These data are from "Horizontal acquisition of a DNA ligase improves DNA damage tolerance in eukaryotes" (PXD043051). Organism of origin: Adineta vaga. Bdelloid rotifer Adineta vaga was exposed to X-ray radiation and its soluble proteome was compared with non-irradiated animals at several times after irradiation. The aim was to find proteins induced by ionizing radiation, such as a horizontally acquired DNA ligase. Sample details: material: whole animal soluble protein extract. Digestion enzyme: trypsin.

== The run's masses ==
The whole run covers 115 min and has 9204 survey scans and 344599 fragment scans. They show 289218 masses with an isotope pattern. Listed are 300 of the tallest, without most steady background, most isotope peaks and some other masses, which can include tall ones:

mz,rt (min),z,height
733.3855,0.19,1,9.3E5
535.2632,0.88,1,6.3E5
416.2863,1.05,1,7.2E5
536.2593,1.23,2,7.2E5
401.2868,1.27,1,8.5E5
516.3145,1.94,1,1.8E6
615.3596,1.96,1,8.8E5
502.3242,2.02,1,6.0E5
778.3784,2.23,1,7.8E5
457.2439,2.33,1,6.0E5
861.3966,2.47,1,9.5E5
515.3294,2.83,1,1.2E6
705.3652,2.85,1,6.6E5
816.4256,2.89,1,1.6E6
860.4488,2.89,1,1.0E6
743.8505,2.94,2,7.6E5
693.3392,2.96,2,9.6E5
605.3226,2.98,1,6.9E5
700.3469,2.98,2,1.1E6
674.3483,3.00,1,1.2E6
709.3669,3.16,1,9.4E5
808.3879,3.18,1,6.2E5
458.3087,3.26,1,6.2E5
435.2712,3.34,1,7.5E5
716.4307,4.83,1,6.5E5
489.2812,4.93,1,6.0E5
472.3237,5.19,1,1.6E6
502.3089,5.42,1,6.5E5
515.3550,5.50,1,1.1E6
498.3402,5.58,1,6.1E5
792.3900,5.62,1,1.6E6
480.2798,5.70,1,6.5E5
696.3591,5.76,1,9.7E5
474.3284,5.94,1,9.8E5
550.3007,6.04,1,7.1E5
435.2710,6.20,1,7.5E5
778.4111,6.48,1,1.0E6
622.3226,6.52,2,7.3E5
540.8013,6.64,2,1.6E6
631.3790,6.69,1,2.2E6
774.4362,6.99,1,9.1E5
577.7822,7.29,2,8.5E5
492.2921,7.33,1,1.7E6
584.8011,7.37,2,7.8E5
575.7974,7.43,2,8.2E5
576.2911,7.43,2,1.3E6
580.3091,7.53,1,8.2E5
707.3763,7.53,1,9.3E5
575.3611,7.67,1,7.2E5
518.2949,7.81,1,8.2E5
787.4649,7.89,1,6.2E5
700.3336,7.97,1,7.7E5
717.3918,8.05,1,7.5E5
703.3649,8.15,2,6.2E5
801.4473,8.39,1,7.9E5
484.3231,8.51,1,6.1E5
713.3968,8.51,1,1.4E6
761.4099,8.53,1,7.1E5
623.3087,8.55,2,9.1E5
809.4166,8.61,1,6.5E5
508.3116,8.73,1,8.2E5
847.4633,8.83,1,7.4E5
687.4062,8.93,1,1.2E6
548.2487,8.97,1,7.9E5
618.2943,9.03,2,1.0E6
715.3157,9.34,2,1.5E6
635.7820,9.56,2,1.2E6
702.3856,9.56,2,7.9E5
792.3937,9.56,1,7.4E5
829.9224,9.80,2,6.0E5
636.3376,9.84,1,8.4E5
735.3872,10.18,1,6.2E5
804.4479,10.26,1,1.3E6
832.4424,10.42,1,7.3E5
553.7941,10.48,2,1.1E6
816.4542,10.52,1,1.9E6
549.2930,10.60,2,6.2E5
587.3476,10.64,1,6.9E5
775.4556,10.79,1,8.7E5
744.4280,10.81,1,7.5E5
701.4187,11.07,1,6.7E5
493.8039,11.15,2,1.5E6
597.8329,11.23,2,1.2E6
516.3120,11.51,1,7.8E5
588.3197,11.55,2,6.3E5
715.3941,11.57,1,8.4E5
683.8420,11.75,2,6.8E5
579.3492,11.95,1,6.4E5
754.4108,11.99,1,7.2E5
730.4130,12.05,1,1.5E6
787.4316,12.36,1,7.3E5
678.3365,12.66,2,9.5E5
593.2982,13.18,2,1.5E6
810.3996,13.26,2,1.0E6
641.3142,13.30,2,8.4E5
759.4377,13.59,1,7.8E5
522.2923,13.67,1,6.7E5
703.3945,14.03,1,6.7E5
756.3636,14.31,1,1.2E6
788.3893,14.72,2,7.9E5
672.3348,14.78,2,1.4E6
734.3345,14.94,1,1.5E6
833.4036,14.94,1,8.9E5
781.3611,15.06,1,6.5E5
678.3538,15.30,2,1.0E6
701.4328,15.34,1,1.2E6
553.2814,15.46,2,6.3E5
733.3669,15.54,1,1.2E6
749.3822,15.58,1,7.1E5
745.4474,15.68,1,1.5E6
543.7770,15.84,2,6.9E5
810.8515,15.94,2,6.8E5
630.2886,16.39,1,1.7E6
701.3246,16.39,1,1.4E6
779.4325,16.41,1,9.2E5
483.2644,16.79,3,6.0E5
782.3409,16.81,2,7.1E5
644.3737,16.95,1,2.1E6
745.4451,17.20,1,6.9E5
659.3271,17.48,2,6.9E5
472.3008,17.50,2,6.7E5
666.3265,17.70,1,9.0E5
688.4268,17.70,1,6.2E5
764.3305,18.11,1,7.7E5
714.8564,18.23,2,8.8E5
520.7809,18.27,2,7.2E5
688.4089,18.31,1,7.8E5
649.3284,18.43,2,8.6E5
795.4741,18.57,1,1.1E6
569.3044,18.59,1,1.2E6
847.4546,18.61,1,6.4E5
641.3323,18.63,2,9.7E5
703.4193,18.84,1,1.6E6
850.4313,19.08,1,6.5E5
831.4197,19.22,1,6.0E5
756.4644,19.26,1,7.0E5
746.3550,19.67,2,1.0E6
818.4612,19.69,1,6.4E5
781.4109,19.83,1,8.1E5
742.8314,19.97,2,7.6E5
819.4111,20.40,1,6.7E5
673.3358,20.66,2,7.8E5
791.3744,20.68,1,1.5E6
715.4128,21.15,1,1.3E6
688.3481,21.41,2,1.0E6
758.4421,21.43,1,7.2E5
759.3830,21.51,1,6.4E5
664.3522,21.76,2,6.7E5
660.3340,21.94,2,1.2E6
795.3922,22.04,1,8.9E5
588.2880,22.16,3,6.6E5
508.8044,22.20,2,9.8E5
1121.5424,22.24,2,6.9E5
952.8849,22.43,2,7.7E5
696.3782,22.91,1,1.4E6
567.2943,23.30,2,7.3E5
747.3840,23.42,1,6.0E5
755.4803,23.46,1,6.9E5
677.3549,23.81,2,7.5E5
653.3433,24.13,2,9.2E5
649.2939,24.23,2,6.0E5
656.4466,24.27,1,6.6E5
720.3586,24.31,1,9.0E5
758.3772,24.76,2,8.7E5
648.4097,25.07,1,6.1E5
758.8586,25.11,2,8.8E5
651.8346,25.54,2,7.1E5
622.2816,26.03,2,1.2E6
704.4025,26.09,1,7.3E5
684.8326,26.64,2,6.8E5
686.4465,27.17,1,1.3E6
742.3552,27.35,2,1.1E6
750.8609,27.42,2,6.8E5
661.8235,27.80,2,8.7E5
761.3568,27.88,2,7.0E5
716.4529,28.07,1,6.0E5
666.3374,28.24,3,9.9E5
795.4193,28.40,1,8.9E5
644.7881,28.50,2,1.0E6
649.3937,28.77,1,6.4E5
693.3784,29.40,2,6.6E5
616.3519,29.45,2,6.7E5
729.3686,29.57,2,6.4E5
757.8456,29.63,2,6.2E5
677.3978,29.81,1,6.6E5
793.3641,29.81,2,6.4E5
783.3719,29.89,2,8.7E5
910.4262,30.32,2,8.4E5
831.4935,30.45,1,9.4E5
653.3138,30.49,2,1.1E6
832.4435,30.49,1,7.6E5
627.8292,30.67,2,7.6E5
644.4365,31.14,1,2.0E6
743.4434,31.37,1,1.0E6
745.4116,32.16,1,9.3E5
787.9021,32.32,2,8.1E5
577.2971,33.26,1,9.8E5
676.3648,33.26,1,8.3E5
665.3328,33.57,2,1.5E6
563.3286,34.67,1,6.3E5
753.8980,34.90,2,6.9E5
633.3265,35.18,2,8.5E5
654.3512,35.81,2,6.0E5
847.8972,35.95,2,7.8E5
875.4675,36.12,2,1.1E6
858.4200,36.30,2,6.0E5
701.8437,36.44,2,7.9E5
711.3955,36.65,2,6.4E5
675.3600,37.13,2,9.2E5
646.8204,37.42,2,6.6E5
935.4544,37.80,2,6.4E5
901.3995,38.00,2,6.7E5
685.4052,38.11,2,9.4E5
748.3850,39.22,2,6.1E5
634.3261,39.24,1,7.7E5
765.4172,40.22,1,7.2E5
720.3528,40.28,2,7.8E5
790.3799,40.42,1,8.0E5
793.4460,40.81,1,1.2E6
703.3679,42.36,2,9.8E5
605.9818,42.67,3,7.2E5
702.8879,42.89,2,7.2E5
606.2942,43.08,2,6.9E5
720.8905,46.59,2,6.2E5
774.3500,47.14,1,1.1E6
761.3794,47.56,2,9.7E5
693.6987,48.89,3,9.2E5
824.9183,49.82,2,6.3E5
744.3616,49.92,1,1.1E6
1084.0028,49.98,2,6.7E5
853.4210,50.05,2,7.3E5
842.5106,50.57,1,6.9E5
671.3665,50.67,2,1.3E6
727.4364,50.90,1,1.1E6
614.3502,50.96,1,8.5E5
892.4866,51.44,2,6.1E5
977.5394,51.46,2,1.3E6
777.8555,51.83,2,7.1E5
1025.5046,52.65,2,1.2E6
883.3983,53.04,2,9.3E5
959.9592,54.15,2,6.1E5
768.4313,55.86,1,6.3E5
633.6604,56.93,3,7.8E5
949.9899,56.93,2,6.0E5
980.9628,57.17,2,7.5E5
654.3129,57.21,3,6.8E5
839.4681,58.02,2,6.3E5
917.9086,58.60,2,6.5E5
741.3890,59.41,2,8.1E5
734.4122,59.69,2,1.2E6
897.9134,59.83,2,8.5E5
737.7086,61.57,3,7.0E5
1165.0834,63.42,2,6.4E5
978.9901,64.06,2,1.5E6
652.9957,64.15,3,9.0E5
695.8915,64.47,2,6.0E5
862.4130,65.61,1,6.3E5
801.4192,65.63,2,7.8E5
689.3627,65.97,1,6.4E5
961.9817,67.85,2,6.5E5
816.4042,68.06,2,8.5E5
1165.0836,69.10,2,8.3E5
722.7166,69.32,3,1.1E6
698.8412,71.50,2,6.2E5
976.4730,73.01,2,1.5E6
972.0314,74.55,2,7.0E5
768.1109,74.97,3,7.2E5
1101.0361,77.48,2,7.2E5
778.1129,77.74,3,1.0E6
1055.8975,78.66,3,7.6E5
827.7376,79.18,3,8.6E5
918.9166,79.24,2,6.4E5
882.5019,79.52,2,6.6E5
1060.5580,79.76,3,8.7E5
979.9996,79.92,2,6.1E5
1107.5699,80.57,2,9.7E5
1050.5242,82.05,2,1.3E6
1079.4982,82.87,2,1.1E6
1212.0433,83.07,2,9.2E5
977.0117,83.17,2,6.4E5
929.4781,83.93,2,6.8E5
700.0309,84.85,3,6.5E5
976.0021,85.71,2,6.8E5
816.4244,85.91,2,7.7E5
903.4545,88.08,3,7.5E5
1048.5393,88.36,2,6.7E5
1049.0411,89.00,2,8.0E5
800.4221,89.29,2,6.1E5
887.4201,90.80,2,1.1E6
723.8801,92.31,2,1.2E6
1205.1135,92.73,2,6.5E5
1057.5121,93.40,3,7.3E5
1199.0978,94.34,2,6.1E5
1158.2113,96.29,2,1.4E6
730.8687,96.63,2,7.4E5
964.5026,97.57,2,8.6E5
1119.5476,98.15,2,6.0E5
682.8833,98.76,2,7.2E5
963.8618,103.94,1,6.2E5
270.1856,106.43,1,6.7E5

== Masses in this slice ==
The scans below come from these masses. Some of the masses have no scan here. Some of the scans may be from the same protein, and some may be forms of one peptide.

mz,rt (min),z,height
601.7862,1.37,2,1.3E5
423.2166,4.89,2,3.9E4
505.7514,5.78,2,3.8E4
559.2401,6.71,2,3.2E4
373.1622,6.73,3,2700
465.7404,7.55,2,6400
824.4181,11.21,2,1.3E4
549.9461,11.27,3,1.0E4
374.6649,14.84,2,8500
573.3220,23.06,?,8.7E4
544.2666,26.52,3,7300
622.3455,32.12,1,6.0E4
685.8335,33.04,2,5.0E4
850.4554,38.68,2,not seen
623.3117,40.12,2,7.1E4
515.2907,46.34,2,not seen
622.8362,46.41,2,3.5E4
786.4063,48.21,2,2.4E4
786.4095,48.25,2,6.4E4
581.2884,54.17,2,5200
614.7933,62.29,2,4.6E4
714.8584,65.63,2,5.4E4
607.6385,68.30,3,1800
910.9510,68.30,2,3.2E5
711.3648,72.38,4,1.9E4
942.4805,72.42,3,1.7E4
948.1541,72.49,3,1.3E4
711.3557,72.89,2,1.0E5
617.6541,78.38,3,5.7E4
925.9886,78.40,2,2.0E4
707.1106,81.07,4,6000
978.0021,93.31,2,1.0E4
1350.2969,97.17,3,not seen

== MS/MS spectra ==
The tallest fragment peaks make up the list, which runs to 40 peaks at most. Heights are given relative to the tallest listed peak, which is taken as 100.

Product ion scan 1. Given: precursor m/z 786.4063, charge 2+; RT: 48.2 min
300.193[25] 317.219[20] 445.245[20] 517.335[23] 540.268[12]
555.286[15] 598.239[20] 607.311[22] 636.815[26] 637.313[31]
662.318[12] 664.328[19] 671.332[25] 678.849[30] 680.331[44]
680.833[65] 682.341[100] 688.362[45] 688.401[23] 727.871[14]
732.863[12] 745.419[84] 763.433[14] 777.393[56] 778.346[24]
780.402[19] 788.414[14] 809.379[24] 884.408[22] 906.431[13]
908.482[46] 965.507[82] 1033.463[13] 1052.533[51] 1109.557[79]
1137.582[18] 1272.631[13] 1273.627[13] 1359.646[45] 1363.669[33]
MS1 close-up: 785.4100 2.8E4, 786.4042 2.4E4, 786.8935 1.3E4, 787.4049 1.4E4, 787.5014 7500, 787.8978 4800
Shortlist:
1) VISYGSGYGGNSLLGK 99%
Source protein: phosphoenolpyruvate carboxykinase (GTP) (EDS130_LOCUS1689, A0A813NTJ3, Adineta ricciae)
Assignments: y3 at 317.219, y5 at 517.335, y7 at 688.401, y8 at 745.419, y9 at 908.482, y10 at 965.507, y11 at 1052.533, y12 at 1109.557, y12++ at 555.286, y13 at 1272.631, y13++ at 636.815, y14 at 1359.646, y14++ at 680.331, b3 at 300.193, b6 at 607.311, b7 at 664.328, b9 at 884.408, y14-H2O++ at 671.332, y15-H2O++ at 727.871, b4-H2O at 445.245, b8-H2O at 809.379, prec-H2O++ at 777.393, y13++ 13C at 637.313, y14++ 13C at 680.833, y13 13C at 1273.627

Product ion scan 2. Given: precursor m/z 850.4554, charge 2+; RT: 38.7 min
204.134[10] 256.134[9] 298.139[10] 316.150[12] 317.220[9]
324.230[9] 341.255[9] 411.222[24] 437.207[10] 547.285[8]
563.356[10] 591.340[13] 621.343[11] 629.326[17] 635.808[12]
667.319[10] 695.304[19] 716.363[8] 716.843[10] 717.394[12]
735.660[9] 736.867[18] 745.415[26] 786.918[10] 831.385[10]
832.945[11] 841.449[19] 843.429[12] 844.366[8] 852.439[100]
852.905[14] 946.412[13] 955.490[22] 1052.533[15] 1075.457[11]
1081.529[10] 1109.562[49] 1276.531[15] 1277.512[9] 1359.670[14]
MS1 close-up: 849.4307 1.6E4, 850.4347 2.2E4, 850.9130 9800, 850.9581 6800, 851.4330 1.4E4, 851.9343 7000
Relative to scan 1, the neutral mass is about 128.10 Da heavier. The peaks in common include that scan's y3, y8, y11, y12 and y14.
Shortlist:
1) KVISYGSGYGGNSLLGK 99%
Source protein: phosphoenolpyruvate carboxykinase (GTP) (EDS130_LOCUS1689, A0A813NTJ3, Adineta ricciae)
Assignments: y2 at 204.134, y3 at 317.220, y8 at 745.415, y11 at 1052.533, y12 at 1109.562, y14 at 1359.670, y15++ at 736.867, b3 at 341.255, b5 at 591.340, b9 at 955.490, b13++ at 635.808, b3-NH3 at 324.230, b7-H2O at 717.394, a5 at 563.356, prec-H2O++ at 841.449

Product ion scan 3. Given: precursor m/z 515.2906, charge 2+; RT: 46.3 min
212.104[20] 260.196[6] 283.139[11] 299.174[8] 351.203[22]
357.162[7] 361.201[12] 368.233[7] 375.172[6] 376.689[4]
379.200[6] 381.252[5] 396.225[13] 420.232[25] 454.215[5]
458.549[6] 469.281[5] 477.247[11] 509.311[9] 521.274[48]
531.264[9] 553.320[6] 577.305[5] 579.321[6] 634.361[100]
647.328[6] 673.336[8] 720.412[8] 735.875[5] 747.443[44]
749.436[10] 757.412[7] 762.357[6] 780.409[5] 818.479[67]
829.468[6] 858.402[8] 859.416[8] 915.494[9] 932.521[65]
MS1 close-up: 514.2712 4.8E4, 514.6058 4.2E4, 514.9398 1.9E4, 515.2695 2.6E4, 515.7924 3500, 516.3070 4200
Shortlist:
1) PNAILTC[+57.0215]LK 99%
Source protein: phosphoenolpyruvate carboxykinase (GTP) (EDS130_LOCUS1689, A0A813NTJ3, Adineta ricciae)
Assignments: y2 at 260.196, y3 at 420.232, y4 at 521.274, y5 at 634.361, y6 at 747.443, y7 at 818.479, y8 at 932.521, b2 at 212.104, b3 at 283.139, b4 at 396.225, b5 at 509.311, y8-NH3 at 915.494, b4-NH3 at 379.200, internal-NAI at 299.174, internal-LTC[+57.0215]-H2O at 357.162, internal-LTC[+57.0215] at 375.172

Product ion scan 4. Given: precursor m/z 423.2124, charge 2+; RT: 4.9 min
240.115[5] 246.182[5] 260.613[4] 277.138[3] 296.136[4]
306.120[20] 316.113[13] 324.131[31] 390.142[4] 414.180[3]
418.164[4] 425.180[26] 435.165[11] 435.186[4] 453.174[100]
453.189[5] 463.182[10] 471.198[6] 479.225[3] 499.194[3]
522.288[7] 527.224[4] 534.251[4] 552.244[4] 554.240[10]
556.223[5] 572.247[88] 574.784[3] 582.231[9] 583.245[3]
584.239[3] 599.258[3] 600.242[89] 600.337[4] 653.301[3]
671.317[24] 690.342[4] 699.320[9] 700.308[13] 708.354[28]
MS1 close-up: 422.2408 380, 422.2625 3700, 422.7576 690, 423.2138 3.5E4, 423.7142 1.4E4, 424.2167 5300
Shortlist:
1) HGEEFVK 90%
Source protein: phosphoenolpyruvate carboxykinase (GTP) (EDS130_LOCUS1689, A0A813NTJ3, Adineta ricciae)
Assignments: y2 at 246.182, y4 at 522.288, y6 at 708.354, b3 at 324.131, b4 at 453.174, b5 at 600.242, b6 at 699.320, y6-H2O at 690.342, b3-H2O at 306.120, b4-H2O at 435.165, b5-H2O at 582.231, a3 at 296.136, a4 at 425.180, a5 at 572.247, a6 at 671.317, internal-GEE at 316.113, internal-GEEF at 463.182

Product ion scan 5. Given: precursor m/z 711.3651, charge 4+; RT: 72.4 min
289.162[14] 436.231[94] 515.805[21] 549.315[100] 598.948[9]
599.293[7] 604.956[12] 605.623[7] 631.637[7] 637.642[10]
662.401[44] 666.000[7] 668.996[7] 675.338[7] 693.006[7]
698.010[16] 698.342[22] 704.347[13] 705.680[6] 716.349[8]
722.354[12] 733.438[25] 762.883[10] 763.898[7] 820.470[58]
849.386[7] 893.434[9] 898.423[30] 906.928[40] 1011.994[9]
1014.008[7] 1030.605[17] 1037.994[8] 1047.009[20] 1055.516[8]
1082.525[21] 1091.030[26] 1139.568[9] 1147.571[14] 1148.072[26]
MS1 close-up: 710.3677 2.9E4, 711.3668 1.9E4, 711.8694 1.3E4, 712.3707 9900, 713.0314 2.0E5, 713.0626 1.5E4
Shortlist:
1) QC[+57.0215]PIIHDKWEHPDGVPISAIIFGGR 90%
Source protein: phosphoenolpyruvate carboxykinase (GTP) (EDS130_LOCUS1689, A0A813NTJ3, Adineta ricciae)
Assignments: y3 at 289.162, y4 at 436.231, y5 at 549.315, y6 at 662.401, y7 at 733.438, y8 at 820.470, y10 at 1030.605, y10++ at 515.805, b15++ at 906.928, b15+++ at 604.956, b17++ at 1011.994, b18++ at 1055.516, b19++ at 1091.030, b20++ at 1147.571, b15-NH3++ at 898.423, b18-NH3++ at 1047.009, b19-NH3++ at 1082.525, b20++ 13C at 1148.072

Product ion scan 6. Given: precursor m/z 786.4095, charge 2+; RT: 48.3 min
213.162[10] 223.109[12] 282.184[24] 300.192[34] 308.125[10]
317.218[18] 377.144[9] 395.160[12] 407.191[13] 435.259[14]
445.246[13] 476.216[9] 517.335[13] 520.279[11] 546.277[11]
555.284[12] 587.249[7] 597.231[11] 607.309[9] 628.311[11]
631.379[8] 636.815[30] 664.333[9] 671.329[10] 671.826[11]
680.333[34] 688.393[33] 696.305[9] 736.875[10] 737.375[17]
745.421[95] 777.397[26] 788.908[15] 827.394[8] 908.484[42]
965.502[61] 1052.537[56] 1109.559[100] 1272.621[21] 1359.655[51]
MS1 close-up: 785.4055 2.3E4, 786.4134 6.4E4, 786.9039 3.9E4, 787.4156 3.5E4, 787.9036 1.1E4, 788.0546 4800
The same precursor as scan 1 and at about the same time. The peaks in common include that scan's y10, y11, y12, y12++, y13, y13++, y14 and y14++.
Shortlist:
1) VISYGSGYGGNSLLGK 99%
Source protein: phosphoenolpyruvate carboxykinase (GTP) (EDS130_LOCUS1689, A0A813NTJ3, Adineta ricciae)
Assignments: y3 at 317.218, y5 at 517.335, y6 at 631.379, y7 at 688.393, y8 at 745.421, y9 at 908.484, y10 at 965.502, y11 at 1052.537, y12 at 1109.559, y12++ at 555.284, y13 at 1272.621, y13++ at 636.815, y14 at 1359.655, y14++ at 680.333, y15++ at 736.875, b2 at 213.162, b3 at 300.192, b5 at 520.279, b6 at 607.309, b7 at 664.333, b8 at 827.394, y12-H2O++ at 546.277, y14-H2O++ at 671.329, b3-H2O at 282.184, b4-H2O at 445.246, prec-H2O++ at 777.397, internal-SYG at 308.125, y14-H2O++ 13C at 671.826, y15++ 13C at 737.375

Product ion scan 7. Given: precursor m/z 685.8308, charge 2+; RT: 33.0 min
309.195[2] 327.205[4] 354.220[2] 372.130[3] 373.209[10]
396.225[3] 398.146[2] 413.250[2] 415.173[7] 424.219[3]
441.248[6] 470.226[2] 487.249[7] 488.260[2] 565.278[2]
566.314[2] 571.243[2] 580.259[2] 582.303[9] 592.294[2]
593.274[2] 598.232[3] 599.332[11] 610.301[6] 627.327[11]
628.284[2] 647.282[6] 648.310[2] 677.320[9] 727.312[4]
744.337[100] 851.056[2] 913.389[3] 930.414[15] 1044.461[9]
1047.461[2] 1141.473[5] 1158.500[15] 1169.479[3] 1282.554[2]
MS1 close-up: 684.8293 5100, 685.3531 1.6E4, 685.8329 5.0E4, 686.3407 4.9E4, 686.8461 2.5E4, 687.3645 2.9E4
Shortlist:
1) VINNWPC[+57.0215]NPEK 99%
Source protein: phosphoenolpyruvate carboxykinase (GTP) (EDS130_LOCUS1689, A0A813NTJ3, Adineta ricciae)
Assignments: y3 at 373.209, y4 at 487.249, y5 at 647.282, y6 at 744.337, y7 at 930.414, y8 at 1044.461, y9 at 1158.500, b3 at 327.205, b4 at 441.248, b5 at 627.327, y4-NH3 at 470.226, y6-NH3 at 727.312, y7-NH3 at 913.389, y9-NH3 at 1141.473, y9-NH3++ at 571.243, b3-H2O at 309.195, b4-NH3 at 424.219, b5-NH3 at 610.301, a4 at 413.250, a5 at 599.332, prec-NH3++ at 677.320, internal-NNW at 415.173, internal-PC[+57.0215]NPE at 598.232

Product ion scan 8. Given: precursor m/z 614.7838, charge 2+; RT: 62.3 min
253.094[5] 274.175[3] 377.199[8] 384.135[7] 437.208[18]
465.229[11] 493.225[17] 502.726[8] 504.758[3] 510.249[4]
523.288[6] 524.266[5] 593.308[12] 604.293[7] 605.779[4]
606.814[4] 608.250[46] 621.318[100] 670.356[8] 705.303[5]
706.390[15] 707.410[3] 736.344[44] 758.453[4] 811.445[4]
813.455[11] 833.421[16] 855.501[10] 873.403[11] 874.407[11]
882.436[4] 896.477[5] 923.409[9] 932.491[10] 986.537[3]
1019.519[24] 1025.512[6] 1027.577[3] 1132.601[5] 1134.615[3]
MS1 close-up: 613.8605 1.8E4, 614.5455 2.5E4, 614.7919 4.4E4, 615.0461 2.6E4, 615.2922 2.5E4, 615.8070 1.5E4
Shortlist:
1) [-17.0265]-QIMHDPFAMR 99%
Source protein: phosphoenolpyruvate carboxykinase (GTP) (EDS130_LOCUS1689, A0A813NTJ3, Adineta ricciae)
Assignments: y3 at 377.199, y4 at 524.266, y5 at 621.318, y6 at 736.344, y7 at 873.403, y7++ at 437.208, y8++ at 502.726, b4 at 493.225, b5 at 608.250, b6 at 705.303, b8 at 923.409, y5-NH3 at 604.293, a4 at 465.229, prec-H2O++ at 605.779, internal-HD at 253.094, internal-MHD at 384.135, y7 13C at 874.407
Likely interfering peptide: HNIVELIETEKEYVK (3+, m/z 615.33): b5 at 593.308, b6 at 706.390, y7 at 896.477, y8 at 1025.512

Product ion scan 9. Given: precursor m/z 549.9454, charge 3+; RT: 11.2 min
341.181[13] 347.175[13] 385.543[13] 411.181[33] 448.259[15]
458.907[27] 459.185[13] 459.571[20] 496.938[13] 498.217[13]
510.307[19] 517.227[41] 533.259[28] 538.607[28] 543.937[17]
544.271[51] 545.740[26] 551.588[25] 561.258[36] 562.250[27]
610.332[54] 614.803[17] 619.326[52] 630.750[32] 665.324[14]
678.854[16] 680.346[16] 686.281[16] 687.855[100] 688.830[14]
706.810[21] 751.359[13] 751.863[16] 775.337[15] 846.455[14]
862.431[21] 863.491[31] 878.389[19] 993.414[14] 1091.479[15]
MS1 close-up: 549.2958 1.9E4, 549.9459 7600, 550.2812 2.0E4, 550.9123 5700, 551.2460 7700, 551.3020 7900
Shortlist:
1) C[+57.0215]LHSMGVPRPHTQK 99%
Source protein: phosphoenolpyruvate carboxykinase (GTP) (EDS130_LOCUS1689, A0A813NTJ3, Adineta ricciae)
Assignments: y5 at 610.332, y7 at 863.491, y11++ at 619.326, y12++ at 687.855, y12+++ at 458.907, b3 at 411.181, b4 at 498.217, b6 at 686.281, b13++ at 751.359, y7-NH3 at 846.455, y12-H2O++ at 678.854, prec-H2O+++ at 543.937, prec-NH3+++ at 544.271, b13++ 13C at 751.863

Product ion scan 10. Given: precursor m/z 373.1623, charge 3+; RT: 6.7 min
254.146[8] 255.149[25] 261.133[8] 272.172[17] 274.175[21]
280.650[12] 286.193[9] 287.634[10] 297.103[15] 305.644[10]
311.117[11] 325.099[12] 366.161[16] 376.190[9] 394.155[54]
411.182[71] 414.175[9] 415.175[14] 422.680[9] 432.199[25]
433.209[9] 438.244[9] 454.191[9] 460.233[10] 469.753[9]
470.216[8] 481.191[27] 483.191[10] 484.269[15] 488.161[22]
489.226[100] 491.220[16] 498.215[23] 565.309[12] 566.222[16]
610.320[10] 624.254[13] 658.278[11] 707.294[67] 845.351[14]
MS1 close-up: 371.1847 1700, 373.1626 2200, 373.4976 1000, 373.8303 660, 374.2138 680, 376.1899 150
Shortlist:
1) C[+57.0215]LHSMGC[+57.0215]PR 99%
Source protein: a variant or close relative of phosphoenolpyruvate carboxykinase (GTP) (EDS130_LOCUS1689, A0A813NTJ3, Adineta ricciae)
Assignments: y2 at 272.172, y3 at 432.199, y4 at 489.226, y6 at 707.294, y7++ at 422.680, b3 at 411.182, b4 at 498.215, y2-NH3 at 255.149, y3-NH3 at 415.175, y7-NH3++ at 414.175, y8-H2O++ at 470.216

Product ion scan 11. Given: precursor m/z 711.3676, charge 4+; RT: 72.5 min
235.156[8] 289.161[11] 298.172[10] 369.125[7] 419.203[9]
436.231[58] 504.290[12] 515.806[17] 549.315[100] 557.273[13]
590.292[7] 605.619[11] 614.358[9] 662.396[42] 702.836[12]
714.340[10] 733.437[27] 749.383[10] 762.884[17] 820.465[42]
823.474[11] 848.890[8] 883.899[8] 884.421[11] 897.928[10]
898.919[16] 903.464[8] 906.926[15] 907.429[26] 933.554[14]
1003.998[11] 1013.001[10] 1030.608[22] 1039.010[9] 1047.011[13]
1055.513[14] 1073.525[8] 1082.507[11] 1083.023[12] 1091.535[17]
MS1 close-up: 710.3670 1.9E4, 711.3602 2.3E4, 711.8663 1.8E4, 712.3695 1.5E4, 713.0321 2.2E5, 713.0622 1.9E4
Same precursor as scan 5 and at about the same time. Recurring here: scan 5's y3, y4, y5, y6, y7, y8, y10 and y10++.
Shortlist:
1) QC[+57.0215]PIIHDKWEHPDGVPISAIIFGGR 90%
Source protein: phosphoenolpyruvate carboxykinase (GTP) (EDS130_LOCUS1689, A0A813NTJ3, Adineta ricciae)
Assignments: y3 at 289.161, y4 at 436.231, y5 at 549.315, y6 at 662.396, y7 at 733.437, y8 at 820.465, y9 at 933.554, y10 at 1030.608, y10++ at 515.806, b6 at 749.383, b15++ at 906.926, b18++ at 1055.513, y4-NH3 at 419.203, b3-NH3 at 369.125, b11-NH3++ at 714.340, b14-NH3++ at 848.890, b15-H2O++ at 897.928, b18-NH3++ at 1047.011, b19-NH3++ at 1082.507, b15++ 13C at 907.429

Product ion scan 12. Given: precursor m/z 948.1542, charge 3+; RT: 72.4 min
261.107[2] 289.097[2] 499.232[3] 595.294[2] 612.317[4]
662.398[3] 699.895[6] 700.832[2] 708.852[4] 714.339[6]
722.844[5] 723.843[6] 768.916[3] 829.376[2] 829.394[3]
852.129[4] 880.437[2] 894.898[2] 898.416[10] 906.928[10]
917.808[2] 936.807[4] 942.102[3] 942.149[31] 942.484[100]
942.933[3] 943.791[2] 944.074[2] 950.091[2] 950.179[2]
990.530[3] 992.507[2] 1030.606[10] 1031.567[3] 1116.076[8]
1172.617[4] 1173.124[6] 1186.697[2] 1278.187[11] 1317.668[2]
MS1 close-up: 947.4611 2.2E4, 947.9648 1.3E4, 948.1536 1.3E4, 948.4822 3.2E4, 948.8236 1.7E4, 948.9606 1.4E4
Same neutral mass as scan 11, at another charge and at about the same time. Recurring here: scan 11's b15++, y6 and y10.
Shortlist:
1) QC[+57.0215]PIIHDKWEHPDGVPISAIIFGGR 90%
Source protein: phosphoenolpyruvate carboxykinase (GTP) (EDS130_LOCUS1689, A0A813NTJ3, Adineta ricciae)
Assignments: y6 at 662.398, y10 at 1030.606, y12 at 1186.697, y14++ at 699.895, y20++ at 1116.076, y21++ at 1172.617, y23+++ at 852.129, b2 at 289.097, b4 at 499.232, b5 at 612.317, b8 at 992.507, b11++ at 722.844, b15++ at 906.928, b5-NH3 at 595.294, b11-NH3++ at 714.339, b15-NH3++ at 898.416, a2 at 261.107, prec-H2O+++ at 942.149, prec-NH3+++ at 942.484, y21++ 13C at 1173.124

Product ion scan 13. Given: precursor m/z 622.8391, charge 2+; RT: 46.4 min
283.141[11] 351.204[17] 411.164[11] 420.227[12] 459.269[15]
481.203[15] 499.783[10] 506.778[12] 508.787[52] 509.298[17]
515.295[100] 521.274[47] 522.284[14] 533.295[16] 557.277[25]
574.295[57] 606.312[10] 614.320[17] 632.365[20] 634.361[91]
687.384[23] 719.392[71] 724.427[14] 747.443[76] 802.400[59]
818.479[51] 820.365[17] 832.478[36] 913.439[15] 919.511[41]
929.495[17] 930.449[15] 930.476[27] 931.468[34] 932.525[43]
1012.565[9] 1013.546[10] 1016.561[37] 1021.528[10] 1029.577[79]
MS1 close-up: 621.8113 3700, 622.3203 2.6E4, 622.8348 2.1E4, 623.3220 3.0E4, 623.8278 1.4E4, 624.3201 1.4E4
Relative to scan 3, the neutral mass is about 215.10 Da heavier. Recurring here: scan 3's y3, y4, y5, y6, y7 and y8.
Shortlist:
1) TNPNAILTC[+57.0215]LK 99%
Source protein: phosphoenolpyruvate carboxykinase (GTP) (EDS130_LOCUS1689, A0A813NTJ3, Adineta ricciae)
Assignments: y3 at 420.227, y4 at 521.274, y5 at 634.361, y6 at 747.443, y7 at 818.479, y8 at 932.525, y9 at 1029.577, y9++ at 515.295, y9-NH3++ at 506.778, b5-NH3 at 481.203, prec-NH3++ at 614.320, internal-PNA at 283.141
Likely interfering peptide: DNPSLSVSDIAK (2+, m/z 623.32): y5 at 533.295, y6 at 632.365, y7 at 719.392, y8 at 832.478, y9 at 919.511, y10 at 1016.561

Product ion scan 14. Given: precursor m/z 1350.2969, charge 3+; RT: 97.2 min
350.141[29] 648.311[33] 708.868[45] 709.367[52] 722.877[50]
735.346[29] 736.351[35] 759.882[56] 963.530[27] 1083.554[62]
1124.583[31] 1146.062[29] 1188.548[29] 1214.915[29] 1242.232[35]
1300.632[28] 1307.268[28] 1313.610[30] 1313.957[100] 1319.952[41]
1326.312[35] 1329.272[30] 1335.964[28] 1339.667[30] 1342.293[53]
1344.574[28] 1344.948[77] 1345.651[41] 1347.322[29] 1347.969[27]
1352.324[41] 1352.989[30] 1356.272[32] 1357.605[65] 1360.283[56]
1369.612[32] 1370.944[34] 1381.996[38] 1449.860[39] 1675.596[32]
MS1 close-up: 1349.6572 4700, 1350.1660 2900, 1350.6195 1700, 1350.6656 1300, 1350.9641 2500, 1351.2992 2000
Shortlist:
1) NSIFTNVGETADGGFYWEGLEDETPAGTEIISWTGER 60%
2) other 40%
Source protein: phosphoenolpyruvate carboxykinase (GTP) (EDS130_LOCUS1689, A0A813NTJ3, Adineta ricciae), if the peptide is right
Assignments: y5 at 648.311, y6 at 735.346, y13++ at 708.868, y21++ at 1188.548, y13++ 13C at 709.367

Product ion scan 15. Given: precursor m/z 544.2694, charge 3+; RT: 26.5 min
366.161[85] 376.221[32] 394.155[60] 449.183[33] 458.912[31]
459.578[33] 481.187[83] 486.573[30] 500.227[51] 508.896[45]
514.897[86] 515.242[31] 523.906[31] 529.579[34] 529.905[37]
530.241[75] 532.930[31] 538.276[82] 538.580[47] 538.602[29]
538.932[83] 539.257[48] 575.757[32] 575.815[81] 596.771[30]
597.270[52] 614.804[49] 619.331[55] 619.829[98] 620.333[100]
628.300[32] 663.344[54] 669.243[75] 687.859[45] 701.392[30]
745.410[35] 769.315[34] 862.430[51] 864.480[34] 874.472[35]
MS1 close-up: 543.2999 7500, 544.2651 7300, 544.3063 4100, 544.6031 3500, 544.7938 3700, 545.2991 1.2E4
Shortlist:
1) C[+39.9949]LHSMGVPRPHTQK 40%
2) other 60%
Source protein: phosphoenolpyruvate carboxykinase (GTP) (EDS130_LOCUS1689, A0A813NTJ3, Adineta ricciae), if the peptide is right
Assignments: y3 at 376.221, y10++ at 575.815, y11++ at 619.331, y12++ at 687.859, y12+++ at 458.912, b3 at 394.155, b4 at 481.187, b6 at 669.243, b11++ at 628.300, a3 at 366.161, prec-H2O+++ at 538.276, prec-NH3+++ at 538.602

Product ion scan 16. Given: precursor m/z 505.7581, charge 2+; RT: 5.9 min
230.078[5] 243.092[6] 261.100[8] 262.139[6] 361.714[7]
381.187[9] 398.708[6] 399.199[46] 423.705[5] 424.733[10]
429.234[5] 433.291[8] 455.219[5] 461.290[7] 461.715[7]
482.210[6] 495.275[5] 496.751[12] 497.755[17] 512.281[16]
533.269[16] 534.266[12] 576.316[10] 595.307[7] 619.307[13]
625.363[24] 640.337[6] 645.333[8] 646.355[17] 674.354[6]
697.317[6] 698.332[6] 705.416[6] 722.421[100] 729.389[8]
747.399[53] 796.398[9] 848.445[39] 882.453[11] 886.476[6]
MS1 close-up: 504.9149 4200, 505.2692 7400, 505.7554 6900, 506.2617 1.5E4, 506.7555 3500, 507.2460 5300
Shortlist:
1) QC[+57.0215]PIIHDK 98%
Source protein: phosphoenolpyruvate carboxykinase (GTP) (EDS130_LOCUS1689, A0A813NTJ3, Adineta ricciae)
Assignments: y2 at 262.139, y3 at 399.199, y4 at 512.281, y5 at 625.363, y6 at 722.421, y6++ at 361.714, y7 at 882.453, y3-H2O at 381.187, b4-NH3 at 482.210, b7-H2O++ at 423.705, a2 at 261.100, prec-H2O++ at 496.751, internal-PIIH at 461.290, internal-PIIHD at 576.316

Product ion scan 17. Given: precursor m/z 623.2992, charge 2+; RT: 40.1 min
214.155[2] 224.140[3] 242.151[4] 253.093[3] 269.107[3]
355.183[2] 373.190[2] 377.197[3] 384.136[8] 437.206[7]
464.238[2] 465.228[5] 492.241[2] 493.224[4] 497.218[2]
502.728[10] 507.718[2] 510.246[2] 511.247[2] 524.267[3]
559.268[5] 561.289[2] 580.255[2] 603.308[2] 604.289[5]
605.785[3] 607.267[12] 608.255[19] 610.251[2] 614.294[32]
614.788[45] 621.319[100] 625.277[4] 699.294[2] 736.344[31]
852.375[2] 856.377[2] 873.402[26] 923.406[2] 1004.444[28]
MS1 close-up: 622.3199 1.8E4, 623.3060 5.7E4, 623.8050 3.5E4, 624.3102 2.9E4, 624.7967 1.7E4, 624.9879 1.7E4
Compared with scan 8, the neutral mass is about 17.03 Da heavier. Recurring here: scan 8's y3, y4, y5, y6, y7, y7++ and y8++. Moved by the same mass: scan 8's b4 to 510.246, b5 to 625.277.
Shortlist:
1) QIMHDPFAMR 99%
Source protein: phosphoenolpyruvate carboxykinase (GTP) (EDS130_LOCUS1689, A0A813NTJ3, Adineta ricciae)
Assignments: y3 at 377.197, y4 at 524.267, y5 at 621.319, y6 at 736.344, y7 at 873.402, y7++ at 437.206, y8 at 1004.444, y8++ at 502.728, y9++ at 559.268, b2 at 242.151, b3 at 373.190, b4 at 510.246, b5 at 625.277, y5-NH3 at 604.289, y7-NH3 at 856.377, b2-H2O at 224.140, b3-H2O at 355.183, b4-H2O at 492.241, b4-NH3 at 493.224, b5-H2O at 607.267, b5-NH3 at 608.255, b7-NH3 at 852.375, b8-NH3 at 923.406, a2 at 214.155, prec-H2O++ at 614.294, prec-NH3++ at 614.788, internal-HD at 253.093, internal-MH at 269.107, internal-MHD at 384.136, internal-IMHD at 497.218

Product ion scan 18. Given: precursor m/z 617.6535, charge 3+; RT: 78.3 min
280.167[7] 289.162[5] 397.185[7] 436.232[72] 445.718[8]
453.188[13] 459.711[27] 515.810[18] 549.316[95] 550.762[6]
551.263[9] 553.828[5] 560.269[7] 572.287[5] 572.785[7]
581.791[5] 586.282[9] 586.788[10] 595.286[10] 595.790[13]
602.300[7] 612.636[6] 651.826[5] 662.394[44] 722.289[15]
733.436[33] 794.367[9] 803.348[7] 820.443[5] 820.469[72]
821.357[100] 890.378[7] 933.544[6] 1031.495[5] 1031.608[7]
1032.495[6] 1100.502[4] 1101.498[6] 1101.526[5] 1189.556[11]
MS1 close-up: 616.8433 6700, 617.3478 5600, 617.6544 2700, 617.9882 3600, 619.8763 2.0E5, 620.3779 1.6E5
Relative to scan 5, the neutral mass is about 991.49 Da lighter. The peaks in common include that scan's y3, y4, y5, y6, y7, y8 and y10++. Shifted by that mass, divided by the ion's charge: scan 5's b19++ to 595.286 (b11++ here), b20++ to 651.826 (b12++ here).
Shortlist:
1) WEHPDGVPISAIIFGGR 99%
Source protein: phosphoenolpyruvate carboxykinase (GTP) (EDS130_LOCUS1689, A0A813NTJ3, Adineta ricciae)
Assignments: y3 at 289.162, y4 at 436.232, y5 at 549.316, y6 at 662.394, y7 at 733.436, y8 at 820.469, y9 at 933.544, y10++ at 515.810, b3 at 453.188, b6 at 722.289, b7 at 821.357, b8++ at 459.711, b9 at 1031.495, b11 at 1189.556, b11++ at 595.286, b12++ at 651.826, b7-H2O at 803.348, b10-H2O at 1100.502, b10-H2O++ at 550.762, b11-H2O++ at 586.282, b11-H2O++ 13C at 586.788, b11++ 13C at 595.790, b9 13C at 1032.495, b10-H2O 13C at 1101.498

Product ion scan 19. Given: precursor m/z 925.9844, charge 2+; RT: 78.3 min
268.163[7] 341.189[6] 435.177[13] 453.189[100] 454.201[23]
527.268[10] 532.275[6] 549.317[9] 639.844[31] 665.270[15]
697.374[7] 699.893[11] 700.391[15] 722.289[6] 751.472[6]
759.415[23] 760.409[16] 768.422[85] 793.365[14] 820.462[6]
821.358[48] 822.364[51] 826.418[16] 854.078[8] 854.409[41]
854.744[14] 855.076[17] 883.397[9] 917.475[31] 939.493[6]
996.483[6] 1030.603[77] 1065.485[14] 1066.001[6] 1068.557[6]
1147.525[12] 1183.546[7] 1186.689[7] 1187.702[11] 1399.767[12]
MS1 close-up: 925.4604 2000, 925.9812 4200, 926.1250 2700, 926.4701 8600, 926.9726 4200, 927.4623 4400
Same neutral mass as scan 18, in a different charge state and at about the same time. Shared peaks include scan 18's b3, b6, b7, y5 and y8.
Shortlist:
1) WEHPDGVPISAIIFGGR 90%
Source protein: phosphoenolpyruvate carboxykinase (GTP) (EDS130_LOCUS1689, A0A813NTJ3, Adineta ricciae)
Assignments: y5 at 549.317, y8 at 820.462, y10 at 1030.603, y12 at 1186.689, y14++ at 699.893, y15++ at 768.422, b3 at 453.189, b5 at 665.270, b6 at 722.289, b7 at 821.358, y15-H2O++ at 759.415, b3-H2O at 435.177, a7 at 793.365, prec-NH3++ at 917.475, y14++ 13C at 700.391, b7 13C at 822.364

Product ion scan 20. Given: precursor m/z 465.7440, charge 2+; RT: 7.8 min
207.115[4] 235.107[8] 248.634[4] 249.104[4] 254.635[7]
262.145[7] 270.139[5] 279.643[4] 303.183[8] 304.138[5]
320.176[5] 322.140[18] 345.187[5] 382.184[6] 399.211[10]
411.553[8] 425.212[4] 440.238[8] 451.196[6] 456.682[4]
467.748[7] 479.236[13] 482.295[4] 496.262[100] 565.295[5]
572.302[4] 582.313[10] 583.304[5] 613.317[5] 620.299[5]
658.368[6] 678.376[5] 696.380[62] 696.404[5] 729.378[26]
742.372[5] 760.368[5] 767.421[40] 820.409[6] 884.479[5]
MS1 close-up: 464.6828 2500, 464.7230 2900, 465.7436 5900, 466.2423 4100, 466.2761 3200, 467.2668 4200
Shortlist:
1) YASIPHSR 50%
2) YASLPHSR 50%
Source protein: phosphoenolpyruvate carboxykinase (GTP) (EDS130_LOCUS1689, A0A813NTJ3, Adineta ricciae)
Assignments for the first candidate: y3 at 399.211, y4 at 496.262, y4++ at 248.634, y6 at 696.380, y7 at 767.421, b2 at 235.107, b3 at 322.140, y3-NH3 at 382.184, y4-NH3 at 479.236, y6-H2O at 678.376, a2 at 207.115

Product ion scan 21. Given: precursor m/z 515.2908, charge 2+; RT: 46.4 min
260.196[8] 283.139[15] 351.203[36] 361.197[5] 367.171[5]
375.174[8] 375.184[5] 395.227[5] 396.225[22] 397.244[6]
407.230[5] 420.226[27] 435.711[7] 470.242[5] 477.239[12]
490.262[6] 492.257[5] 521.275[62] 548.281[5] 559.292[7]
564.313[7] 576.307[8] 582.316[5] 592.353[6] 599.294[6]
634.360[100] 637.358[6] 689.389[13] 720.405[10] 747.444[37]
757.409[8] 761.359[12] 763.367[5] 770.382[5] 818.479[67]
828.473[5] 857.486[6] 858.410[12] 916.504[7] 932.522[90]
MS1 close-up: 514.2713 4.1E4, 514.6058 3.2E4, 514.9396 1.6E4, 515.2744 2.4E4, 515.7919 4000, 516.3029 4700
Same precursor as scan 3 and at about the same time. Shared peaks include scan 3's b4, y2, y3, y4, y5, y6, y7 and y8.
Shortlist:
1) PNAILTC[+57.0215]LK 99%
Source protein: phosphoenolpyruvate carboxykinase (GTP) (EDS130_LOCUS1689, A0A813NTJ3, Adineta ricciae)
Assignments: y2 at 260.196, y3 at 420.226, y4 at 521.275, y5 at 634.360, y6 at 747.444, y7 at 818.479, y8 at 932.522, b3 at 283.139, b4 at 396.225, b7 at 770.382, b6-H2O at 592.353

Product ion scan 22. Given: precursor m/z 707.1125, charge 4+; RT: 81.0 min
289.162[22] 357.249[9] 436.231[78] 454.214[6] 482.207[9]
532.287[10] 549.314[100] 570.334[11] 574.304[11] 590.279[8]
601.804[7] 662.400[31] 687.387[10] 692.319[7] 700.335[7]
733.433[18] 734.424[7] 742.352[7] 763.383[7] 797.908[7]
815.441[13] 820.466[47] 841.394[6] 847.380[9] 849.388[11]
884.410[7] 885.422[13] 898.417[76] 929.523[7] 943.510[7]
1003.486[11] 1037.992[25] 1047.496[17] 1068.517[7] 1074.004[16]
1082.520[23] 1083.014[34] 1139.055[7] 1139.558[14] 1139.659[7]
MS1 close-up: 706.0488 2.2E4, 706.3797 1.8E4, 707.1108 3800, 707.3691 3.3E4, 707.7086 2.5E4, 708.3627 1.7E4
Against scan 5, this peptide measures about 17.01 Da lighter. Recurring here: scan 5's y3, y4, y5, y6, y7 and y8. Shifted by that mass, divided by the ion's charge: that scan's b15++ to 898.417, b17++ to 1003.486, b19++ to 1082.520, b20++ to 1139.055.
Shortlist:
1) [-17.0265]-QC[+57.0215]PIIHDKWEHPDGVPISAIIFGGR 90%
Source protein: phosphoenolpyruvate carboxykinase (GTP) (EDS130_LOCUS1689, A0A813NTJ3, Adineta ricciae)
Assignments: y3 at 289.162, y4 at 436.231, y5 at 549.314, y6 at 662.400, y7 at 733.433, y8 at 820.466, b4 at 482.207, b7 at 847.380, b15++ at 898.417, b17++ at 1003.486, b19++ at 1082.520, b20++ at 1139.055, y5-NH3 at 532.287, b18-H2O++ at 1037.992, b19-NH3++ at 1074.004, a4 at 454.214, b19++ 13C at 1083.014, b20++ 13C at 1139.558

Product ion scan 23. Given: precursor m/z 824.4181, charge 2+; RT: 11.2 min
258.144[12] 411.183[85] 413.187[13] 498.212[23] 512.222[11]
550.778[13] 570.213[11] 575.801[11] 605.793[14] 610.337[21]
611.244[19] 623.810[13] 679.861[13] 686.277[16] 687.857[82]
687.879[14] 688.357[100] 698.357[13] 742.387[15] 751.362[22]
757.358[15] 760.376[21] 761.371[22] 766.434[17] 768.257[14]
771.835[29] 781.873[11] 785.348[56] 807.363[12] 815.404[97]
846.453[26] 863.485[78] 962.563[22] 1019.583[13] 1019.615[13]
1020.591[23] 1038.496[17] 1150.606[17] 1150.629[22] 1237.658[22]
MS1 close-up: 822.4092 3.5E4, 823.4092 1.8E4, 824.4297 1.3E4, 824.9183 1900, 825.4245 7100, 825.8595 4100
The same neutral mass as scan 9, at another charge and at about the same time. The peaks in common include that scan's b3, b4, b6, b13++, y5, y7 and y12++.
Shortlist:
1) C[+57.0215]LHSMGVPRPHTQK 99%
Source protein: phosphoenolpyruvate carboxykinase (GTP) (EDS130_LOCUS1689, A0A813NTJ3, Adineta ricciae)
Assignments: y5 at 610.337, y6 at 766.434, y7 at 863.485, y8 at 962.563, y9 at 1019.583, y10 at 1150.606, y10++ at 575.801, y11 at 1237.658, y12++ at 687.857, b3 at 411.183, b4 at 498.212, b6 at 686.277, b7 at 785.348, b9 at 1038.496, b13++ at 751.362, y2-NH3 at 258.144, y7-NH3 at 846.453, b5-H2O at 611.244, prec-H2O++ at 815.404, y12++ 13C at 688.357

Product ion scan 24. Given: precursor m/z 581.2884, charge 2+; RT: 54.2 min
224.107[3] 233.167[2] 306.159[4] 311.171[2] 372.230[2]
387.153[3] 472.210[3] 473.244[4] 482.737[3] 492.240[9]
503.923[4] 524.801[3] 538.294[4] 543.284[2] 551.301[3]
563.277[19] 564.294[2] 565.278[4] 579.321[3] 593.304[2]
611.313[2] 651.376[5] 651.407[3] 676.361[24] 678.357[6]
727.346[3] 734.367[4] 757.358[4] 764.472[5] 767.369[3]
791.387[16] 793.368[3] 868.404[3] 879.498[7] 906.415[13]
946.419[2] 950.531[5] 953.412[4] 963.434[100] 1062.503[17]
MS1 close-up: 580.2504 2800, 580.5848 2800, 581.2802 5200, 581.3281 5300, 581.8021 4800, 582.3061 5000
Shortlist:
1) VVGDDIAWMR 99%
Source protein: phosphoenolpyruvate carboxykinase (GTP) (EDS130_LOCUS1689, A0A813NTJ3, Adineta ricciae)
Assignments: y2 at 306.159, y3 at 492.240, y4 at 563.277, y5 at 676.361, y6 at 791.387, y7 at 906.415, y8 at 963.434, y9 at 1062.503, internal-VGDD at 387.153

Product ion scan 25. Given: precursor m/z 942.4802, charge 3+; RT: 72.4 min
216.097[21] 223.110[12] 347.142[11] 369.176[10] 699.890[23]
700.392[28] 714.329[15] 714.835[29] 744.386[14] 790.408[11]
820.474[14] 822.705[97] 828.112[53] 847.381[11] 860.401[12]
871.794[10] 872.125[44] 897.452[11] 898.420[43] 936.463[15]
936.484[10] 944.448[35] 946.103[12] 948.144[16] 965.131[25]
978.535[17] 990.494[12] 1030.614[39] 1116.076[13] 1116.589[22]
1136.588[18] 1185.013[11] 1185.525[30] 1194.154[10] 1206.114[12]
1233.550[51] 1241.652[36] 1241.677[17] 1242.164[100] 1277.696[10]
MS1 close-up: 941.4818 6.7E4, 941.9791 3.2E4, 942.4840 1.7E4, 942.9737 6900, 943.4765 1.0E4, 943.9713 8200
The same neutral mass as scan 22, at another charge, but 9 min earlier. Shared peaks include that scan's b7, b15++ and y8.
Shortlist:
1) [-17.0265]-QC[+57.0215]PIIHDKWEHPDGVPISAIIFGGR 90%
Source protein: phosphoenolpyruvate carboxykinase (GTP) (EDS130_LOCUS1689, A0A813NTJ3, Adineta ricciae)
Assignments: y8 at 820.474, y10 at 1030.614, y14++ at 699.890, y20++ at 1116.076, y23++ at 1277.696, b7 at 847.381, b11++ at 714.329, b15++ at 898.420, prec-H2O+++ at 936.484, y14++ 13C at 700.392

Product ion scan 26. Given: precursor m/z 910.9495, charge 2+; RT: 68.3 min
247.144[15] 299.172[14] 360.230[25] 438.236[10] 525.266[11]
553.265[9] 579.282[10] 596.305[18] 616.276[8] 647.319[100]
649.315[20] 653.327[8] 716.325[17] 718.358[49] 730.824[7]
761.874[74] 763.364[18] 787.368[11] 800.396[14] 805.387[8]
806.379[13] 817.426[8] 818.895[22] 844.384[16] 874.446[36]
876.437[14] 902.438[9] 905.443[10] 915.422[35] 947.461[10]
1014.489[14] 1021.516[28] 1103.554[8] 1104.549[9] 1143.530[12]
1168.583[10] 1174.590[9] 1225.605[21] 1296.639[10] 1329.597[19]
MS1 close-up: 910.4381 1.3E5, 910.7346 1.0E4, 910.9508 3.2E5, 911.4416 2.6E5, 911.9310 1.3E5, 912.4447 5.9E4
Shortlist:
1) AINPEAGFFGVAPGTNMK 99%
Source protein: phosphoenolpyruvate carboxykinase (GTP) (EDS130_LOCUS1689, A0A813NTJ3, Adineta ricciae)
Assignments: y6 at 647.319, y7 at 718.358, y8 at 817.426, y9 at 874.446, y10 at 1021.516, y11 at 1168.583, y12 at 1225.605, y13 at 1296.639, y15++ at 761.874, y16++ at 818.895, b3 at 299.172, b5 at 525.266, b6 at 596.305, b7 at 653.327, b8 at 800.396, b9 at 947.461, b11 at 1103.554, b12 at 1174.590, b6-NH3 at 579.282, prec-NH3++ at 902.438
Likely interfering peptide: VFLMGEEVAQYDGAYK (2+, m/z 910.44): b2 at 247.144, b3 at 360.230, y4 at 438.236, y5 at 553.265, y6 at 716.325, b7 at 806.379, y7 at 844.384, b8 at 905.443, y8 at 915.422, y9 at 1014.489, b10 at 1104.549, y10 at 1143.530, y12 at 1329.597

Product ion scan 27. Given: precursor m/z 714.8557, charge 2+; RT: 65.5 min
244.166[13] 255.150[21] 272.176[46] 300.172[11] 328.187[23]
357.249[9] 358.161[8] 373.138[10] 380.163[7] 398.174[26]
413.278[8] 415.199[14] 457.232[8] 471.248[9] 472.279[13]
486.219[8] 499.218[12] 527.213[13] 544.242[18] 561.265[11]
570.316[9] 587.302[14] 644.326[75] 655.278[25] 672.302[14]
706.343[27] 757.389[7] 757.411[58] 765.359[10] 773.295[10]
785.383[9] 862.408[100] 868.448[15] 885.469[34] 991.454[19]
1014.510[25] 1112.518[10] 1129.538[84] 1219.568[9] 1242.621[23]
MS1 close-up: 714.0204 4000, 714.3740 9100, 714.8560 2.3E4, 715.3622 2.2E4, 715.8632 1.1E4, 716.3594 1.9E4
Shortlist: unassigned

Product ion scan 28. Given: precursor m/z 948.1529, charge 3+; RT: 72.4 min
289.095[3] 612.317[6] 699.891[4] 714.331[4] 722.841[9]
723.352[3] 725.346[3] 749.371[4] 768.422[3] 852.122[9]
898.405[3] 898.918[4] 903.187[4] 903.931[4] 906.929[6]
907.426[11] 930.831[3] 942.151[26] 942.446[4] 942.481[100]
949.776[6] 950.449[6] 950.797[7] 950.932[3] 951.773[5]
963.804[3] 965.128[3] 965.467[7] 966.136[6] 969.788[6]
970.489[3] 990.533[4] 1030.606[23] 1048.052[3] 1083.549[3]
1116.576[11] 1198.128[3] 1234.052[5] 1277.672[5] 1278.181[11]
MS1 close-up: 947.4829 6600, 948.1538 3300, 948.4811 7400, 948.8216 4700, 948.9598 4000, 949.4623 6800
Same precursor as scan 12 and at about the same time. The peaks in common include scan 12's b2, b5, b11++, b15++, y10, y14++ and y23+++.
Shortlist:
1) QC[+57.0215]PIIHDKWEHPDGVPISAIIFGGR 90%
Source protein: phosphoenolpyruvate carboxykinase (GTP) (EDS130_LOCUS1689, A0A813NTJ3, Adineta ricciae)
Assignments: y10 at 1030.606, y14++ at 699.891, y15++ at 768.422, y23+++ at 852.122, b2 at 289.095, b5 at 612.317, b6 at 749.371, b11++ at 722.841, b15++ at 906.929, b11-NH3++ at 714.331, b15-NH3++ at 898.405, prec-H2O+++ at 942.151, prec-NH3+++ at 942.481, b15++ 13C at 907.426

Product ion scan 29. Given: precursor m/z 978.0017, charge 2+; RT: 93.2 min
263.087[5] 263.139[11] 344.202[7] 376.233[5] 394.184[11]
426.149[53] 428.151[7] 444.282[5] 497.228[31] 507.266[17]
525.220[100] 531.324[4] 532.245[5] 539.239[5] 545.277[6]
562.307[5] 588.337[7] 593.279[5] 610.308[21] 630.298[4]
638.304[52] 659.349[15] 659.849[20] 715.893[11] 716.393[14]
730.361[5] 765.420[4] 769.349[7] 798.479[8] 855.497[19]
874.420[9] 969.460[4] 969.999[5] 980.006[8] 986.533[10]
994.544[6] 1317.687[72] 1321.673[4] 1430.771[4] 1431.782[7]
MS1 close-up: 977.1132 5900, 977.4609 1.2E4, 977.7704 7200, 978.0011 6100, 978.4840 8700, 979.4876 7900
Shortlist:
1) MMYVIPFSMGPIGSPLSK 99%
Source protein: phosphoenolpyruvate carboxykinase (GTP) (EDS130_LOCUS1689, A0A813NTJ3, Adineta ricciae)
Assignments: y4 at 444.282, y5 at 531.324, y6 at 588.337, y8 at 798.479, y9 at 855.497, y10 at 986.533, y13 at 1317.687, y13++ at 659.349, y14 at 1430.771, y14++ at 715.893, y15++ at 765.420, b2 at 263.087, b3 at 426.149, b4 at 525.220, b5 at 638.304, b8 at 969.460, a4 at 497.228, a5 at 610.308, internal-YV at 263.139, internal-MYVI at 507.266, y13++ 13C at 659.849, y14++ 13C at 716.393

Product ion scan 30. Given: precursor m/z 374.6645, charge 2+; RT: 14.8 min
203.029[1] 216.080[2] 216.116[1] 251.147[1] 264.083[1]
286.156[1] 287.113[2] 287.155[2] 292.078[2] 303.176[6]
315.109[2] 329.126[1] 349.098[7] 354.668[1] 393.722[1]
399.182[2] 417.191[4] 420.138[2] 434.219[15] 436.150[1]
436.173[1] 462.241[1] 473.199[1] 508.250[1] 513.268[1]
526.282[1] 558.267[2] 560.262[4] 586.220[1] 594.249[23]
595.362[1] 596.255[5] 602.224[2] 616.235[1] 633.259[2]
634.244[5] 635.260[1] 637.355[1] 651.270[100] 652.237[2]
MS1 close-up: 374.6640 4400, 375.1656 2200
Shortlist:
1) PGC[+57.0215]MAGR 98%
Source protein: a variant or close relative of phosphoenolpyruvate carboxykinase (GTP) (EDS130_LOCUS1689, A0A813NTJ3, Adineta ricciae)
Assignments: y3 at 303.176, y4 at 434.219, y5 at 594.249, y6 at 651.270, b3 at 315.109, y3-NH3 at 286.156, y4-NH3 at 417.191, y6-NH3 at 634.244, a3 at 287.113, internal-C[+57.0215]M-CO at 264.083, internal-C[+57.0215]M at 292.078, internal-GC[+57.0215]M at 349.098, internal-GC[+57.0215]MA at 420.138

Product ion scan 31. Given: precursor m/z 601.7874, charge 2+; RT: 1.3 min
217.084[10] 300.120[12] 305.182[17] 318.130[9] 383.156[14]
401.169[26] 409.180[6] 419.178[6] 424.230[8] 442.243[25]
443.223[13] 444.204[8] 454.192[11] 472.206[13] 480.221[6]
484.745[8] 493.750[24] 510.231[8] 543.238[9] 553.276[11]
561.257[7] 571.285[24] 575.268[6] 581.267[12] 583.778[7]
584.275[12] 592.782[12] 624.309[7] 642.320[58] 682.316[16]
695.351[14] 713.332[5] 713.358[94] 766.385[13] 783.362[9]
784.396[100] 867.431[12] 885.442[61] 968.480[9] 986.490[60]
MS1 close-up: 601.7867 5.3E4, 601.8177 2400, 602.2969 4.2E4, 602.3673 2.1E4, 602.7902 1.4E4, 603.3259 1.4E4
Shortlist:
1) SETTAAAEHTGK 99%
Source protein: phosphoenolpyruvate carboxykinase (GTP) (EDS130_LOCUS1689, A0A813NTJ3, Adineta ricciae)
Assignments: y3 at 305.182, y4 at 442.243, y5 at 571.285, y6 at 642.320, y7 at 713.358, y8 at 784.396, y9 at 885.442, y9++ at 443.223, y10 at 986.490, y10++ at 493.750, b2 at 217.084, b3 at 318.130, b4 at 419.178, b6 at 561.257, y4-H2O at 424.230, y5-H2O at 553.276, y6-H2O at 624.309, y7-H2O at 695.351, y8-H2O at 766.385, y9-H2O at 867.431, y10-H2O at 968.480, y10-H2O++ at 484.745, b3-H2O at 300.120, b4-H2O at 401.169, b5-H2O at 472.206, b6-H2O at 543.238, prec-H2O++ at 592.782

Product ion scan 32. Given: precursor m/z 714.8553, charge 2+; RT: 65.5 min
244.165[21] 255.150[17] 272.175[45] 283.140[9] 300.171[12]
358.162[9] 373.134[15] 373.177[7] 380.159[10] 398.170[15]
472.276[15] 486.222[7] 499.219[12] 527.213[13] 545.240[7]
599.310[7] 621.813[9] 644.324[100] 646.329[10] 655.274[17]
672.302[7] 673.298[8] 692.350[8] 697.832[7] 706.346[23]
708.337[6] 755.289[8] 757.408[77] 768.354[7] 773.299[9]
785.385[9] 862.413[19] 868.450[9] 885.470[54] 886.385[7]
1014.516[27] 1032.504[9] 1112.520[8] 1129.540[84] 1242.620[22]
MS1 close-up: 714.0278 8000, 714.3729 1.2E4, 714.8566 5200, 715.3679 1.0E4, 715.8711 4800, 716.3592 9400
Shortlist: no confident match

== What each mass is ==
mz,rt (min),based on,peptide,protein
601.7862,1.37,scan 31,SETTAAAEHTGK,phosphoenolpyruvate carboxykinase (GTP) (A0A813NTJ3)
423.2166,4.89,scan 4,HGEEFVK,phosphoenolpyruvate carboxykinase (GTP) (A0A813NTJ3)
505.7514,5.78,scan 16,QC[+57.0215]PIIHDK,phosphoenolpyruvate carboxykinase (GTP) (A0A813NTJ3)
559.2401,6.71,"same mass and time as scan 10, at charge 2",C[+57.0215]LHSMGC[+57.0215]PR,a variant or close relative of phosphoenolpyruvate carboxykinase (GTP) (A0A813NTJ3)
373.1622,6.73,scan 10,C[+57.0215]LHSMGC[+57.0215]PR,a variant or close relative of phosphoenolpyruvate carboxykinase (GTP) (A0A813NTJ3)
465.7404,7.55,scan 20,YASIPHSR (I or L uncertain),phosphoenolpyruvate carboxykinase (GTP) (A0A813NTJ3)
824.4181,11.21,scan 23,C[+57.0215]LHSMGVPRPHTQK,phosphoenolpyruvate carboxykinase (GTP) (A0A813NTJ3)
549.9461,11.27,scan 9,C[+57.0215]LHSMGVPRPHTQK,phosphoenolpyruvate carboxykinase (GTP) (A0A813NTJ3)
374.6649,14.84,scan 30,PGC[+57.0215]MAGR,a variant or close relative of phosphoenolpyruvate carboxykinase (GTP) (A0A813NTJ3)
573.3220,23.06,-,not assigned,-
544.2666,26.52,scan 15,C[+39.9949]LHSMGVPRPHTQK (only a guess),"phosphoenolpyruvate carboxykinase (GTP) (A0A813NTJ3), if the peptide is right"
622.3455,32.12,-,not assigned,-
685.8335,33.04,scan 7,VINNWPC[+57.0215]NPEK,phosphoenolpyruvate carboxykinase (GTP) (A0A813NTJ3)
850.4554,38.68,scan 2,KVISYGSGYGGNSLLGK,phosphoenolpyruvate carboxykinase (GTP) (A0A813NTJ3)
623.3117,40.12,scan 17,QIMHDPFAMR,phosphoenolpyruvate carboxykinase (GTP) (A0A813NTJ3)
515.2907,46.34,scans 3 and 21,PNAILTC[+57.0215]LK,phosphoenolpyruvate carboxykinase (GTP) (A0A813NTJ3)
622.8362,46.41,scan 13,TNPNAILTC[+57.0215]LK,phosphoenolpyruvate carboxykinase (GTP) (A0A813NTJ3)
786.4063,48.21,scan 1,VISYGSGYGGNSLLGK,phosphoenolpyruvate carboxykinase (GTP) (A0A813NTJ3)
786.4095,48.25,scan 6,VISYGSGYGGNSLLGK,phosphoenolpyruvate carboxykinase (GTP) (A0A813NTJ3)
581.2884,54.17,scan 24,VVGDDIAWMR,phosphoenolpyruvate carboxykinase (GTP) (A0A813NTJ3)
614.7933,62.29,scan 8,[-17.0265]-QIMHDPFAMR,phosphoenolpyruvate carboxykinase (GTP) (A0A813NTJ3)
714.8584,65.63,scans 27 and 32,not assigned,-
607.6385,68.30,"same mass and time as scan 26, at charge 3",AINPEAGFFGVAPGTNMK,phosphoenolpyruvate carboxykinase (GTP) (A0A813NTJ3)
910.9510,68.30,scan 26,AINPEAGFFGVAPGTNMK,phosphoenolpyruvate carboxykinase (GTP) (A0A813NTJ3)
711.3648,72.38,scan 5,QC[+57.0215]PIIHDKWEHPDGVPISAIIFGGR,phosphoenolpyruvate carboxykinase (GTP) (A0A813NTJ3)
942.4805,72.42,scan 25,[-17.0265]-QC[+57.0215]PIIHDKWEHPDGVPISAIIFGGR,phosphoenolpyruvate carboxykinase (GTP) (A0A813NTJ3)
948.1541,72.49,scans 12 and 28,QC[+57.0215]PIIHDKWEHPDGVPISAIIFGGR,phosphoenolpyruvate carboxykinase (GTP) (A0A813NTJ3)
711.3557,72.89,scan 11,QC[+57.0215]PIIHDKWEHPDGVPISAIIFGGR,phosphoenolpyruvate carboxykinase (GTP) (A0A813NTJ3)
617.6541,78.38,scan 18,WEHPDGVPISAIIFGGR,phosphoenolpyruvate carboxykinase (GTP) (A0A813NTJ3)
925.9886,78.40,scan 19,WEHPDGVPISAIIFGGR,phosphoenolpyruvate carboxykinase (GTP) (A0A813NTJ3)
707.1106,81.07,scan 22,[-17.0265]-QC[+57.0215]PIIHDKWEHPDGVPISAIIFGGR,phosphoenolpyruvate carboxykinase (GTP) (A0A813NTJ3)
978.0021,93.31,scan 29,MMYVIPFSMGPIGSPLSK,phosphoenolpyruvate carboxykinase (GTP) (A0A813NTJ3)
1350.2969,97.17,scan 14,NSIFTNVGETADGGFYWEGLEDETPAGTEIISWTGER (uncertain),"phosphoenolpyruvate carboxykinase (GTP) (A0A813NTJ3), if the peptide is right"

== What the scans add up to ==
- Scans 1, 2, 3, 4, 5, 6, 7, 8, 9, 10, 11, 12, 13, 16, 17, 18, 19, 20, 21, 22, 23, 24, 25, 26, 28, 29, 30 and 31: 18 peptides of phosphoenolpyruvate carboxykinase (GTP) (EDS130_LOCUS1689, A0A813NTJ3, Adineta ricciae) or of its close relatives. Scans 14 and 15 may belong here too.